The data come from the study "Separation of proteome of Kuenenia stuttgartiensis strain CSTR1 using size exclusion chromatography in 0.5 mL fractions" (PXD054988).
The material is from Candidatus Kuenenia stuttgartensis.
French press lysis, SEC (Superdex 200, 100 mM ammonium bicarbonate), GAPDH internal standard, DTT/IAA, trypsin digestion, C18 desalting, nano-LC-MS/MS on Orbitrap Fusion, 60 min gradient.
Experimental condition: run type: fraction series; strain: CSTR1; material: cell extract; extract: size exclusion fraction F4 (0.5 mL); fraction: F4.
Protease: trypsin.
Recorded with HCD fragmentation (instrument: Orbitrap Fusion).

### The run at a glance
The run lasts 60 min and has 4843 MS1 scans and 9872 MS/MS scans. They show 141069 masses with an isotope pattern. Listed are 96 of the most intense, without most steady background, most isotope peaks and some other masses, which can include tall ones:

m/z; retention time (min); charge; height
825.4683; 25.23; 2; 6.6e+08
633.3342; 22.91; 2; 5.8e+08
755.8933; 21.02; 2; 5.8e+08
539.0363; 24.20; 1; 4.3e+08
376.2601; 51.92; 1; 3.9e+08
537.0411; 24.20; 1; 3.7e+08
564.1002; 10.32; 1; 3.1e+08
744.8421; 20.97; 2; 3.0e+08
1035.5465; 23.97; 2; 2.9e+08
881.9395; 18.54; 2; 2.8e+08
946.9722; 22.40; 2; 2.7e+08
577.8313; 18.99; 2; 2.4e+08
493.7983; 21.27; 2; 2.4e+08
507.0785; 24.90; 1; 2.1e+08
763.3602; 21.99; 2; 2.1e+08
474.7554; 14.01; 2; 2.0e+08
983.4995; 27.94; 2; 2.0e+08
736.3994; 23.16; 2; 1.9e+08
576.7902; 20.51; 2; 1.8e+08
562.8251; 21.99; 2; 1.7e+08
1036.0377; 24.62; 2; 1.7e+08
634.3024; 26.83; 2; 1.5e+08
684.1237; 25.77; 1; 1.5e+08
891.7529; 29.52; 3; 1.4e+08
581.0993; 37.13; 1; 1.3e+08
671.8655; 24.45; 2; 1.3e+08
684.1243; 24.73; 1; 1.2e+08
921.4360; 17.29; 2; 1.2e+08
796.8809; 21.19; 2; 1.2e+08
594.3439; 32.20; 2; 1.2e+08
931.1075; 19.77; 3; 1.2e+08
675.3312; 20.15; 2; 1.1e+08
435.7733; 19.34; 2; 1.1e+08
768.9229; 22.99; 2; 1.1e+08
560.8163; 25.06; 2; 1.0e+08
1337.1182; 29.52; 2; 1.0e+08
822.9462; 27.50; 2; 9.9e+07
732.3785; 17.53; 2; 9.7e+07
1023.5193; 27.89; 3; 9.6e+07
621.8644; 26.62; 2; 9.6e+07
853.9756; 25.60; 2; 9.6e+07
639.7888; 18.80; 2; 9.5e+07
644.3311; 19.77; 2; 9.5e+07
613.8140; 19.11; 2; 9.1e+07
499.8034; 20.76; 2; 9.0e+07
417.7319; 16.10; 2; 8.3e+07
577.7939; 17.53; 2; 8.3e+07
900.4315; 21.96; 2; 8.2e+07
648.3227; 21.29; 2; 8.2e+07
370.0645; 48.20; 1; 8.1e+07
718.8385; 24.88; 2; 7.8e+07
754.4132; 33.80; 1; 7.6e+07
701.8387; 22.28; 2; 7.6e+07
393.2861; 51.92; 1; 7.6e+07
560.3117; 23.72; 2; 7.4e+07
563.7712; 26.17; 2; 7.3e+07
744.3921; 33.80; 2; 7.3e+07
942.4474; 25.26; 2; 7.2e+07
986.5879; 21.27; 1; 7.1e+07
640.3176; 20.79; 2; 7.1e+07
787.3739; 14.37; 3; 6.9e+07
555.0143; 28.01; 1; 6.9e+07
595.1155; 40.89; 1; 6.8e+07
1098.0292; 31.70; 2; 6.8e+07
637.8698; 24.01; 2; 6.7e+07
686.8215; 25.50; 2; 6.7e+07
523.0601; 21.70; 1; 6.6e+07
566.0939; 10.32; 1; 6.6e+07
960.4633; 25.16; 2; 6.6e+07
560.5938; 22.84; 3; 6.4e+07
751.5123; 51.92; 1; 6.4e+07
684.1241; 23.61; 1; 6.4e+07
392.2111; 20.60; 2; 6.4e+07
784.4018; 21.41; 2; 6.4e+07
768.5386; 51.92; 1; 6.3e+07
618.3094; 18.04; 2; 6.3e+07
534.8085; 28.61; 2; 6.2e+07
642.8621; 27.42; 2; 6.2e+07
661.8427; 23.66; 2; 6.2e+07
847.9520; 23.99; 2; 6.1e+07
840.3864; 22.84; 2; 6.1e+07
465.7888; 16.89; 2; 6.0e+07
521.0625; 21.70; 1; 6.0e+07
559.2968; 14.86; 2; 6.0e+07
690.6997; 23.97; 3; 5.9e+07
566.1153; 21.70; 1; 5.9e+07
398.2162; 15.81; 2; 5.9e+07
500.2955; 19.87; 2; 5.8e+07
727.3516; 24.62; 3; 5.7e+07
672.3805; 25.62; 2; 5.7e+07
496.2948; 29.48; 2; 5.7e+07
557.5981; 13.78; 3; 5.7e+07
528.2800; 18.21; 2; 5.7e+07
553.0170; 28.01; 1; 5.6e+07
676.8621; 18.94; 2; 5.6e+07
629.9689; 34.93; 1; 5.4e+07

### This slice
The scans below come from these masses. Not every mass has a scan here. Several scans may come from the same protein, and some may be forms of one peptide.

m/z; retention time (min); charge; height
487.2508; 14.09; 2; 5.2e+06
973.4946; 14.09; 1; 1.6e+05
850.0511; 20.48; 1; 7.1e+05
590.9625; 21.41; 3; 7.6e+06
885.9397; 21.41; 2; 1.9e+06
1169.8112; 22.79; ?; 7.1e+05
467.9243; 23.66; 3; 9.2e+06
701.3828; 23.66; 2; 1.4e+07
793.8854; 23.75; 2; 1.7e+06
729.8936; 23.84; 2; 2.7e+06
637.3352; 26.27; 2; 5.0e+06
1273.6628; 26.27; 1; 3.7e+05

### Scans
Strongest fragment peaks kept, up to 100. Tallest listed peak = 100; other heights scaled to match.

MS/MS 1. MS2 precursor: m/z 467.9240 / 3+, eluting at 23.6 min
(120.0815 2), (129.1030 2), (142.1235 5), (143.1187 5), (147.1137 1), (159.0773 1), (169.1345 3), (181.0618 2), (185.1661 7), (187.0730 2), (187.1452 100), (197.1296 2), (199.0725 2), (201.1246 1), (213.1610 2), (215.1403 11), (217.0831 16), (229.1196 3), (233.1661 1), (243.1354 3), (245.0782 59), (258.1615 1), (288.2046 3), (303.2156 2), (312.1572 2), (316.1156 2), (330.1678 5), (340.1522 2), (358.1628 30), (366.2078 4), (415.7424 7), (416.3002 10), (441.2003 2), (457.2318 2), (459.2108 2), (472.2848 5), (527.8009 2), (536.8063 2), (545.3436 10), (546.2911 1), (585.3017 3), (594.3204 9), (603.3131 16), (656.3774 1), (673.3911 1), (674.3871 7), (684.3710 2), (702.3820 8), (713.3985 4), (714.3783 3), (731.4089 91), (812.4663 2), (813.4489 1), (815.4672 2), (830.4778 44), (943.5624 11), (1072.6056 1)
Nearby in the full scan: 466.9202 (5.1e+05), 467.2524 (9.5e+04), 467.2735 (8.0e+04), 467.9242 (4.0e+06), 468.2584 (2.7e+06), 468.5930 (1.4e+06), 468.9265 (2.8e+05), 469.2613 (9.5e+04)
Best candidate: TIDELVGEELRK, probability 0.99
Annotated peaks: a(2)+ = 187.1452, y(6)+ = 731.4089, internal-DE = 245.0782, y(7)+ = 830.4778, internal-IDE = 358.1628, internal-DE-CO = 217.0831, y(8)+ = 943.5624, b(2)+ = 215.1403, y(4)+ = 545.3436, y(3)+ = 416.3002, y(10)++ = 594.3204, y(7)++ = 415.7424, y(5)+ = 674.3871, internal-LV-CO = 185.1661, b(3)+ = 330.1678, y(8)++ = 472.2848, y(6)++ = 366.2078, y(6)-H2O+ = 713.3985, internal-ID = 229.1196, y(6)-NH3+ = 714.3783, internal-EL = 243.1354, b(4)+ = 459.2108, y(9)-H2O++ = 527.8009, b(3)-H2O+ = 312.1572, y(2)+ = 303.2156, internal-IDE-H2O = 340.1522, internal-LV = 213.1610, y(9)++ = 536.8063, y(1)-H2O+ = 129.1030, internal-GE = 187.0730, b(2)-H2O+ = 197.1296, b(4)-H2O+ = 441.2003, internal-GEE = 316.1156, y(7)-H2O+ = 812.4663, internal-DELV = 457.2318, y(1)+ = 147.1137, internal-ID-CO = 201.1246, y(7)-NH3+ = 813.4489, y(9)+ = 1072.6056, y(5)-H2O+ = 656.3774, internal-GE-CO = 159.0773

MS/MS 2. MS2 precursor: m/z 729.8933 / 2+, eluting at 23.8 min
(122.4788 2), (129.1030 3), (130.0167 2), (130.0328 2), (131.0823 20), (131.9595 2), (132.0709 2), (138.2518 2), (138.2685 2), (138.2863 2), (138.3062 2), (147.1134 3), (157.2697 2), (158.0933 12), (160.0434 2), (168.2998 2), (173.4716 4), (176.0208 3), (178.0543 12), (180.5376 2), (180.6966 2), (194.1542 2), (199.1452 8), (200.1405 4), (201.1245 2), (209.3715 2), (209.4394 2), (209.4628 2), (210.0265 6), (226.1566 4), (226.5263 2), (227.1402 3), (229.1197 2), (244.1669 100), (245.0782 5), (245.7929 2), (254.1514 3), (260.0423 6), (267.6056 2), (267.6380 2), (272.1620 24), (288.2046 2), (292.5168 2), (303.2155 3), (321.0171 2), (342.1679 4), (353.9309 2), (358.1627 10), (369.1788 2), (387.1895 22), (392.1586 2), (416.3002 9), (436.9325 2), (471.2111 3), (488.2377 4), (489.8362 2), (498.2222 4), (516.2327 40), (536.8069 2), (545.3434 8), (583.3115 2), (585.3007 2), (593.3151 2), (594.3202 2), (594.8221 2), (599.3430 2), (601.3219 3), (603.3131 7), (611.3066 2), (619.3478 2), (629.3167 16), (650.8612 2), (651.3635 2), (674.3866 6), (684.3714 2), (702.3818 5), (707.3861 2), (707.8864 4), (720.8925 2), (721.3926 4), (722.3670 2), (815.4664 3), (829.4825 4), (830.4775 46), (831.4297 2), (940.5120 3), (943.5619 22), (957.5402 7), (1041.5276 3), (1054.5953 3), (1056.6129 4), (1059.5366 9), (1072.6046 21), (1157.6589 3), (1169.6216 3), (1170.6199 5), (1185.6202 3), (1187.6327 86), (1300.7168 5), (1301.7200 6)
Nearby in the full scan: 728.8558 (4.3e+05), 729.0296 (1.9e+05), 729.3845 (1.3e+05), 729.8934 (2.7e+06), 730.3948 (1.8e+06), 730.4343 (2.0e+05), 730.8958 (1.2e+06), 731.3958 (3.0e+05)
Relative to scan 1, this peptide measures about 57.02 Da heavier. Shared peaks include scan 1's y(3)+, y(4)+, y(5)+, y(7)+, y(8)+, y(9)+, y(9)++ and y(10)++. Shifted by that mass: that scan's b(2)+ to 272.1620, b(3)+ to 387.1895, b(4)+ to 516.2327.
Best candidate: [+57.0215]-TIDELVGEELRK, probability 0.80
Annotated peaks: a(2)+ = 244.1669, y(10)+ = 1187.6327, y(7)+ = 830.4775, b(4)+ = 516.2327, b(2)+ = 272.1620, b(3)+ = 387.1895, y(8)+ = 943.5619, y(9)+ = 1072.6046, a(1)+ = 131.0823, b(5)+ = 629.3167, internal-IDE = 358.1627, y(3)+ = 416.3002, y(4)+ = 545.3434, y(5)+ = 674.3866, y(11)+ isotope = 1301.7200, y(11)+ = 1300.7168, internal-DE = 245.0782, a(4)+ = 488.2377, b(4)-H2O+ = 498.2222, y(2)+ = 303.2155, y(1)+ = 147.1134, y(10)-H2O+ = 1169.6216, b(2)-H2O+ = 254.1514, y(1)-H2O+ = 129.1030, y(9)-H2O+ = 1054.5953, a(5)+ = 601.3219, y(10)++ isotope = 594.8221, b(3)-H2O+ = 369.1788, internal-ID-CO = 201.1245, y(10)++ = 594.3202, b(5)-H2O+ = 611.3066, y(11)++ isotope = 651.3635, prec-H2O++ = 720.8925, internal-ID = 229.1197, y(11)++ = 650.8612, y(9)++ = 536.8069

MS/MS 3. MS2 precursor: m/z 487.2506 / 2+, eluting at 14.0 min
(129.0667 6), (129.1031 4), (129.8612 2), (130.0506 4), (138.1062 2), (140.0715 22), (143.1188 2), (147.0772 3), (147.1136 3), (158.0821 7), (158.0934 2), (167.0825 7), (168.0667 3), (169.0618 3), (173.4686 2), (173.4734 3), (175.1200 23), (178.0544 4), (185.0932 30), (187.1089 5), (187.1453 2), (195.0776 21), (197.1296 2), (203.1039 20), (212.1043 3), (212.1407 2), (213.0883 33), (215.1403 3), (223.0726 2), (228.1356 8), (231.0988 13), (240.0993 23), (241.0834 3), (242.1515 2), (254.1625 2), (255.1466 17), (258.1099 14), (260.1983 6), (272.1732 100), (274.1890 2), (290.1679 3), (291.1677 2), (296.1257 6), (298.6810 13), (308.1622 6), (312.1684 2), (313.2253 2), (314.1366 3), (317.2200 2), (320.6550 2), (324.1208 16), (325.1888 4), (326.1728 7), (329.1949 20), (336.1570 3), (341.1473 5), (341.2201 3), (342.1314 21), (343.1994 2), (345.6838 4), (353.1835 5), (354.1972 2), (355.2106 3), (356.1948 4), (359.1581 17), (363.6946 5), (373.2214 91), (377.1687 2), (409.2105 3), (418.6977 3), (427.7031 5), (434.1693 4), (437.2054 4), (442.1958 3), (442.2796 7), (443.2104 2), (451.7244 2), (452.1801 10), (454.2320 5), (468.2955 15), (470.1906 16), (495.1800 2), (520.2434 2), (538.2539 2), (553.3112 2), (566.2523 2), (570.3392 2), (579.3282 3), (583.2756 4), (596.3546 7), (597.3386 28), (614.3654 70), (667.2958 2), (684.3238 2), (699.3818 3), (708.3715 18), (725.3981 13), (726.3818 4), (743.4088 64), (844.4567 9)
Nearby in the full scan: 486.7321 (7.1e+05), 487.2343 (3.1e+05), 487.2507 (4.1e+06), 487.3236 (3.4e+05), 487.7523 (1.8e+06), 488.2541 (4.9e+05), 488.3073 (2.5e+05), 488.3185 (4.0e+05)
Best candidate: ETEQLTPR, probability 0.99
Annotated peaks: y(2)+ = 272.1732, y(3)+ = 373.2214, y(5)+ = 614.3654, y(6)+ = 743.4088, b(2)-H2O+ = 213.0883, y(5)-NH3+ = 597.3386, internal-EQ-H2O = 240.0993, y(1)+ = 175.1200, b(3)-H2O+ = 342.1314, a(2)+ = 203.1039, internal-TEQ = 359.1581, y(2)-NH3+ = 255.1466, b(4)-H2O+ = 470.1906, y(4)-H2O+ = 468.2955, internal-EQ = 258.1099, y(6)-H2O+ = 725.3981, b(2)+ = 231.0988, y(5)-H2O++ = 298.6810, y(7)+ = 844.4567, y(5)-H2O+ = 596.3546, y(6)-NH3++ = 363.6946, internal-TEQ-H2O = 341.1473, b(5)-H2O+ = 583.2756, y(6)-NH3+ = 726.3818, internal-QLT-H2O = 325.1888, y(3)-NH3+ = 356.1948, internal-LT = 215.1403, y(3)-H2O+ = 355.2106, b(6)-H2O+ = 684.3238, internal-LT-H2O = 197.1296, y(2)-H2O+ = 254.1625, internal-LT-CO = 187.1453, internal-QL = 242.1515, y(1)-NH3+ = 158.0934, internal-QLT = 343.1994

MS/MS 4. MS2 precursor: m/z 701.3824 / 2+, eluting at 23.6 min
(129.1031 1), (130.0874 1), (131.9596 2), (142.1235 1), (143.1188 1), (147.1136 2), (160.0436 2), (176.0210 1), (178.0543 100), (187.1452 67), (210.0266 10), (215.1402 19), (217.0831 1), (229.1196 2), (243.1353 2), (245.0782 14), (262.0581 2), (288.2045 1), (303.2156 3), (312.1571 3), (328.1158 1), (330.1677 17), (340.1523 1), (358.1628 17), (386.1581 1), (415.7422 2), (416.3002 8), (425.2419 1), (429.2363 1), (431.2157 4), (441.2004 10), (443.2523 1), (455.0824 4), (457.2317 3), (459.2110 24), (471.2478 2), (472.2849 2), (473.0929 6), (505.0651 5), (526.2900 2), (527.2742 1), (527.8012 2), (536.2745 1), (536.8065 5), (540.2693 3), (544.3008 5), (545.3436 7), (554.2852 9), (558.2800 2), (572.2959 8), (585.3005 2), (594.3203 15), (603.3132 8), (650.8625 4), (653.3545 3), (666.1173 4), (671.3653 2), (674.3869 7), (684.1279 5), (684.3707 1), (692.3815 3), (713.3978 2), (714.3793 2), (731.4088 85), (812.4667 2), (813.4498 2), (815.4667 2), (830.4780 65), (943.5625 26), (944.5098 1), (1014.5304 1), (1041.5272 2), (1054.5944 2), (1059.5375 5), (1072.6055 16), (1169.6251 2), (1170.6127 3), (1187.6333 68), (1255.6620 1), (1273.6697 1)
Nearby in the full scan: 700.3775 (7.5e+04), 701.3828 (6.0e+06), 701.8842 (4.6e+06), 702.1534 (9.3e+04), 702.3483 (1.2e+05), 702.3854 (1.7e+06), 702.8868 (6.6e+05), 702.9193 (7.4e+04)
Same neutral mass as scan 1, at another charge and at about the same time. The peaks in common include that scan's y(6)+, y(7)+, y(7)++, y(8)+, y(8)++, y(9)+, y(9)++ and y(10)++.
Best candidate: TIDELVGEELRK, probability 0.99
Annotated peaks: y(6)+ = 731.4088, y(10)+ = 1187.6333, a(2)+ = 187.1452, y(7)+ = 830.4780, y(8)+ = 943.5625, b(4)+ = 459.2110, b(2)+ = 215.1402, internal-IDE = 358.1628, b(3)+ = 330.1677, y(9)+ = 1072.6055, y(10)++ = 594.3203, internal-DE = 245.0782, b(4)-H2O+ = 441.2004, b(5)-H2O+ = 554.2852, b(5)+ = 572.2959, y(3)+ = 416.3002, y(4)+ = 545.3436, y(5)+ = 674.3869, a(5)+ = 544.3008, y(9)++ = 536.8065, a(4)+ = 431.2157, y(11)++ = 650.8625, y(2)+ = 303.2156, y(10)-NH3+ = 1170.6127, prec-H2O++ = 692.3815, b(6)-H2O+ = 653.3545, internal-DELV = 457.2317, b(3)-H2O+ = 312.1571, y(10)-H2O+ = 1169.6251, y(6)-H2O+ = 713.3978, y(9)-H2O+ = 1054.5944, y(9)-H2O++ = 527.8012, internal-EL = 243.1353, y(8)++ = 472.2849, internal-IDEL = 471.2478, y(6)-NH3+ = 714.3793, internal-ID = 229.1196, y(7)++ = 415.7422, y(7)-H2O+ = 812.4667, b(6)+ = 671.3653, y(7)-NH3+ = 813.4498, y(1)+ = 147.1136, y(1)-H2O+ = 129.1031, internal-DE-CO = 217.0831, b(11)+ = 1255.6620, y(1)-NH3+ = 130.0874, internal-IDE-H2O = 340.1523

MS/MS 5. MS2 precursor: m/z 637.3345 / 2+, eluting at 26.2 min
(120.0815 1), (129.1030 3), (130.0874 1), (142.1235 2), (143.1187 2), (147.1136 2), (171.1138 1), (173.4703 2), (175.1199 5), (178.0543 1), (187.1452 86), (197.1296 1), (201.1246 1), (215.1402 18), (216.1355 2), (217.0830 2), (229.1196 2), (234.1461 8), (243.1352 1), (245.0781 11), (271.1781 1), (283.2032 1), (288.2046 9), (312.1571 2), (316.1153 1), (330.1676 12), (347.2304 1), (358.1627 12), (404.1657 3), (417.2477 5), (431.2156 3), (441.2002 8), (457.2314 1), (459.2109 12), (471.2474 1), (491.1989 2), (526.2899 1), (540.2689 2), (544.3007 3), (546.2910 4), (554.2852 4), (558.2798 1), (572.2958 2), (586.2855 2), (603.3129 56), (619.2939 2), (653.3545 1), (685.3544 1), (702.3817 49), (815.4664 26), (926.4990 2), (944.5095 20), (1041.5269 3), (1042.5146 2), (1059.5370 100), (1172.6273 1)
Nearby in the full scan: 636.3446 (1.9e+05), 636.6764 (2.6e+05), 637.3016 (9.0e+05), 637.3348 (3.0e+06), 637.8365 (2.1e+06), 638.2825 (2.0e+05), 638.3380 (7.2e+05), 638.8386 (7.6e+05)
Against scan 1, the neutral mass is about 128.10 Da lighter. Recurring here: that scan's b(2)+, b(3)+ and b(4)+. Shifted by that mass: that scan's y(2)+ to 175.1199 (y(1)+ here), y(3)+ to 288.2046 (y(2)+ here), y(4)+ to 417.2477 (y(3)+ here), y(5)+ to 546.2910 (y(4)+ here), y(6)+ to 603.3129 (y(5)+ here).
Best candidate: TIDELVGEELR, probability 0.99
Annotated peaks: y(9)+ = 1059.5370, a(2)+ = 187.1452, y(5)+ = 603.3129, y(6)+ = 702.3817, y(7)+ = 815.4664, y(8)+ = 944.5095, b(2)+ = 215.1402, b(3)+ = 330.1676, b(4)+ = 459.2109, internal-IDE = 358.1627, internal-DE = 245.0781, y(2)+ = 288.2046, b(4)-H2O+ = 441.2002, y(1)+ = 175.1199, y(3)+ = 417.2477, y(4)+ = 546.2910, b(5)-H2O+ = 554.2852, a(5)+ = 544.3007, a(4)+ = 431.2156, y(9)-H2O+ = 1041.5269, b(5)+ = 572.2958, b(3)-H2O+ = 312.1571, y(8)-H2O+ = 926.4990, y(9)-NH3+ = 1042.5146, internal-ID = 229.1196, internal-DE-CO = 217.0830, y(5)-NH3+ = 586.2855, internal-DELV = 457.2314, internal-EL = 243.1352, internal-GEE = 316.1153, y(2)-NH3+ = 271.1781, internal-ID-CO = 201.1246, b(2)-H2O+ = 197.1296, internal-IDEL = 471.2474, b(6)-H2O+ = 653.3545, y(6)-NH3+ = 685.3544, y(10)+ = 1172.6273

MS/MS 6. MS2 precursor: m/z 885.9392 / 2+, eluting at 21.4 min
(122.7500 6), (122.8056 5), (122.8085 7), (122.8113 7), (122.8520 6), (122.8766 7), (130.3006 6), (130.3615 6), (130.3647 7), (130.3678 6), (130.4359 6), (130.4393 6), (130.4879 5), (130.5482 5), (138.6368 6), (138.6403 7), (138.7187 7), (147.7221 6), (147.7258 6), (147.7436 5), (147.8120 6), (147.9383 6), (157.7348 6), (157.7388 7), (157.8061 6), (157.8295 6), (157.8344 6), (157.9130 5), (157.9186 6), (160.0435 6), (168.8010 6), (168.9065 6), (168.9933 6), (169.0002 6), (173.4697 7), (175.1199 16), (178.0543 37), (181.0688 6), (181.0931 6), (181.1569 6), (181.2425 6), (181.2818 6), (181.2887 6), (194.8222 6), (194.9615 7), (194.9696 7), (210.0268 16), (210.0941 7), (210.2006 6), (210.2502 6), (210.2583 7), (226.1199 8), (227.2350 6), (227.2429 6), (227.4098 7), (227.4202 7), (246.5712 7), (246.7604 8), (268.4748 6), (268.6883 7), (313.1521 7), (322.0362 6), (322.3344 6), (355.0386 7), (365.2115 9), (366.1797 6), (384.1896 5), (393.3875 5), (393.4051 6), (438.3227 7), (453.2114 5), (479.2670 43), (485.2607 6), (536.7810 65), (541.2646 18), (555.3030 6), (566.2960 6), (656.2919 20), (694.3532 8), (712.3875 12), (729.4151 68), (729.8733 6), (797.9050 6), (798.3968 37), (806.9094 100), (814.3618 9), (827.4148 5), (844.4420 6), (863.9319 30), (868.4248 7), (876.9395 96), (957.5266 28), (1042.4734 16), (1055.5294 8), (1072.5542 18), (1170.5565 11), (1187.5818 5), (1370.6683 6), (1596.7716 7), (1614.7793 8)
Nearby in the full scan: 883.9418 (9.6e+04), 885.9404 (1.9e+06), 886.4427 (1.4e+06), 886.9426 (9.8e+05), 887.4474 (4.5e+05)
Best candidate: GTPGASIDDIDNLGNRR, probability 0.99
Annotated peaks: y(15)++ = 806.9094, prec-H2O++ = 876.9395, y(6)+ = 729.4151, y(9)++ = 536.7810, y(8)++ = 479.2670, y(15)-NH3++ = 798.3968, y(8)+ = 957.5266, internal-PGASID = 541.2646, y(9)+ = 1072.5542, y(1)+ = 175.1199, b(11)+ = 1042.4734, y(6)-NH3+ = 712.3875, y(10)-NH3+ = 1170.5565, b(9)+ = 814.3618, y(12)++ = 694.3532, internal-PGA = 226.1199, y(9)-NH3+ = 1055.5294, b(4)+ = 313.1521, b(16)+ = 1596.7716, y(12)-NH3+ = 1370.6683, b(7)-H2O+ = 566.2960, b(5)-H2O+ = 366.1797, y(15)-H2O++ = 797.9050, y(4)-NH3+ = 485.2607, y(7)+ = 844.4420, y(13)++ = 729.8733, b(6)-H2O+ = 453.2114, b(5)+ = 384.1896, y(7)-NH3+ = 827.4148, y(10)+ = 1187.5818

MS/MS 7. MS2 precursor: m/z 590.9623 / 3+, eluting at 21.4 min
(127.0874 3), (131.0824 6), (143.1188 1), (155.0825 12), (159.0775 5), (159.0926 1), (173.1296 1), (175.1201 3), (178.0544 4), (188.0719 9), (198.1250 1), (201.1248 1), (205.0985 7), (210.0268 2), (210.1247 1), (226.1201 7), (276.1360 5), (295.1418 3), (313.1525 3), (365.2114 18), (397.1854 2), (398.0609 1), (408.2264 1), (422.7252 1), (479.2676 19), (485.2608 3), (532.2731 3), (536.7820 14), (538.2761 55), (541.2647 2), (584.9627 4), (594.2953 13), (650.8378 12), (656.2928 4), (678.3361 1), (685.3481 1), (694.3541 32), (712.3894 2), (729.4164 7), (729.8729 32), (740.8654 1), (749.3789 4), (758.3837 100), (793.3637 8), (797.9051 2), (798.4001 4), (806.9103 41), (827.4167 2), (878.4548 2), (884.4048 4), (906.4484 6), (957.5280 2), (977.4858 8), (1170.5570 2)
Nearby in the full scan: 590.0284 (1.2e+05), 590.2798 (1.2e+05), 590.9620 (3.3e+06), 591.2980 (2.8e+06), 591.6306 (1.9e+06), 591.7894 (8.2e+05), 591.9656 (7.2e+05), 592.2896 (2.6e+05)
The same neutral mass as scan 6, in a different charge state and at about the same time. Recurring here: that scan's y(1)+, y(6)+, y(8)+, y(8)++, y(9)++, y(12)++, y(13)++ and y(15)++.
Best candidate: GTPGASIDDIDNLGNRR, probability 0.99
Annotated peaks: y(14)++ = 758.3837, y(15)+++ = 538.2761, y(15)++ = 806.9103, y(13)++ = 729.8729, y(12)++ = 694.3541, y(8)++ = 479.2676, y(6)++ = 365.2114, y(9)++ = 536.7820, y(10)++ = 594.2953, internal-PG = 155.0825, y(11)++ = 650.8378, y(6)+ = 729.4164, internal-PGA = 226.1201, a(2)+ = 131.0824, b(2)+ = 159.0775, y(14)-H2O++ = 749.3789, prec-H2O+++ = 584.9627, y(15)-NH3++ = 798.4001, b(4)-H2O+ = 295.1418, b(4)+ = 313.1525, y(1)+ = 175.1201, internal-PG-CO = 127.0874, y(4)-NH3+ = 485.2608, y(7)-NH3+ = 827.4167, y(15)-H2O++ = 797.9051, internal-PGASID = 541.2647, y(10)-NH3+ = 1170.5570, y(6)-NH3+ = 712.3894, y(8)+ = 957.5280, y(12)-H2O++ = 685.3481, internal-SI-CO = 173.1296, internal-SI = 201.1248, y(7)++ = 422.7252

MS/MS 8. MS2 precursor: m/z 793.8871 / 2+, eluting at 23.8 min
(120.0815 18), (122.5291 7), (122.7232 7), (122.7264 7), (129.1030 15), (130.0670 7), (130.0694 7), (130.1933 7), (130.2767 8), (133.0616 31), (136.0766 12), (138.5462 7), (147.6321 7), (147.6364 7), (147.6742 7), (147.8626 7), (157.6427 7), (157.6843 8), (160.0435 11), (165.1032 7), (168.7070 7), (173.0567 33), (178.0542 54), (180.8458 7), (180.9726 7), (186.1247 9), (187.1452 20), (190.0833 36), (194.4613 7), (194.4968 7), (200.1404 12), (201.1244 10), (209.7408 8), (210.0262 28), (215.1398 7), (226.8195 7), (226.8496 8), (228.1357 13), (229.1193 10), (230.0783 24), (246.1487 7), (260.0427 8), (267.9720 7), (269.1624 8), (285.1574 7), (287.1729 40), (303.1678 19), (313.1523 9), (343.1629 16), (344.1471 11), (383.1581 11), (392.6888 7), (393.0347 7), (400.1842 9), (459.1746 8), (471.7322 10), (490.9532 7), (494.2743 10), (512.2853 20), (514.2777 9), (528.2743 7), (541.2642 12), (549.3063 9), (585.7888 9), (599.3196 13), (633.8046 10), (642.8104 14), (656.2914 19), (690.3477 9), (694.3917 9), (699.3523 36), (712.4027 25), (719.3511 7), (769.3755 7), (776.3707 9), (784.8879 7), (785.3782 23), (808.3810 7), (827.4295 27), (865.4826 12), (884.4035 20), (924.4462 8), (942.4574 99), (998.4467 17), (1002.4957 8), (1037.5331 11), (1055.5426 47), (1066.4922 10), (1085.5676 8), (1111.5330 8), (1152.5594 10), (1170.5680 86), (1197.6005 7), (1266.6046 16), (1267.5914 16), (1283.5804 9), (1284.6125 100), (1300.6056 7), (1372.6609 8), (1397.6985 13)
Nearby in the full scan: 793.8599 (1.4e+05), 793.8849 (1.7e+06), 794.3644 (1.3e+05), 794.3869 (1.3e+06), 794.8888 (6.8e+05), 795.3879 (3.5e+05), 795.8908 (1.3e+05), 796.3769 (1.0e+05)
Best candidate: KGTPGASIDDIDNLGN, probability 0.99
Annotated peaks: b(13)+ = 1284.6125, b(10)+ = 942.4574, b(12)+ = 1170.5680, b(11)+ = 1055.5426, b(3)+ = 287.1729, y(2)+ = 190.0833, b(14)++ = 699.3523, y(2)-NH3+ = 173.0567, y(1)+ = 133.0616, b(9)+ = 827.4295, b(8)+ = 712.4027, internal-DN = 230.0783, prec-NH3++ = 785.3782, b(6)+ = 512.2853, y(3)+ = 303.1678, b(13)-H2O+ = 1266.6046, b(13)-NH3+ = 1267.5914, internal-IDN = 343.1629, b(13)++ = 642.8104, b(14)+ = 1397.6985, internal-NL = 228.1357, b(7)+ = 599.3196, internal-PGASID = 541.2642, internal-NL-CO = 200.1404, b(11)-H2O+ = 1037.5331, internal-IDD = 344.1471, internal-SI = 201.1244, b(12)-H2O+ = 1152.5594, b(6)-H2O+ = 494.2743, internal-ID = 229.1193, b(10)++ = 471.7322, b(13)-H2O++ = 633.8046, b(8)-H2O+ = 694.3917, b(2)+ = 186.1247, y(4)-NH3+ = 400.1842, internal-GTPG = 313.1523, b(12)++ = 585.7888, y(13)-NH3+ = 1283.5804, b(14)-H2O++ = 690.3477, b(3)-H2O+ = 269.1624, internal-DDID = 459.1746, b(10)-H2O+ = 924.4462, y(13)+ = 1300.6056, b(11)++ = 528.2743, prec-H2O++ = 784.8879, b(15)-NH3++ = 719.3511, y(3)-H2O+ = 285.1574

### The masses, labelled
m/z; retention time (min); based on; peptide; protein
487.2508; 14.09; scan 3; ETEQLTPR; rpoB
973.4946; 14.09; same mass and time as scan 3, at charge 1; ETEQLTPR; rpoB
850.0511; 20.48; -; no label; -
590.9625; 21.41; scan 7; GTPGASIDDIDNLGNRR; rpoB
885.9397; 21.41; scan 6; GTPGASIDDIDNLGNRR; rpoB
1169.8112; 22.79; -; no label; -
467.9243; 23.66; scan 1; TIDELVGEELRK; rpoB
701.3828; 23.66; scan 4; TIDELVGEELRK; rpoB
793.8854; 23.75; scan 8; KGTPGASIDDIDNLGN; rpoB
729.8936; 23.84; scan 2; [+57.0215]-TIDELVGEELRK (uncertain); rpoB, if the peptide is right
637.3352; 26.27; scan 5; TIDELVGEELR; rpoB
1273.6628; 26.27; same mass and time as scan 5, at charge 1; TIDELVGEELR; rpoB

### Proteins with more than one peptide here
- Scans 1, 3, 4, 5, 6, 7 and 8: 5 peptides of DNA-directed RNA polymerase subunit beta (rpoB, Q1Q128, Kuenenia stuttgartiensis). These scans cover residues 367-384, 387-398 and 415-422 of its 1230 residues. Scan 2 may belong here too.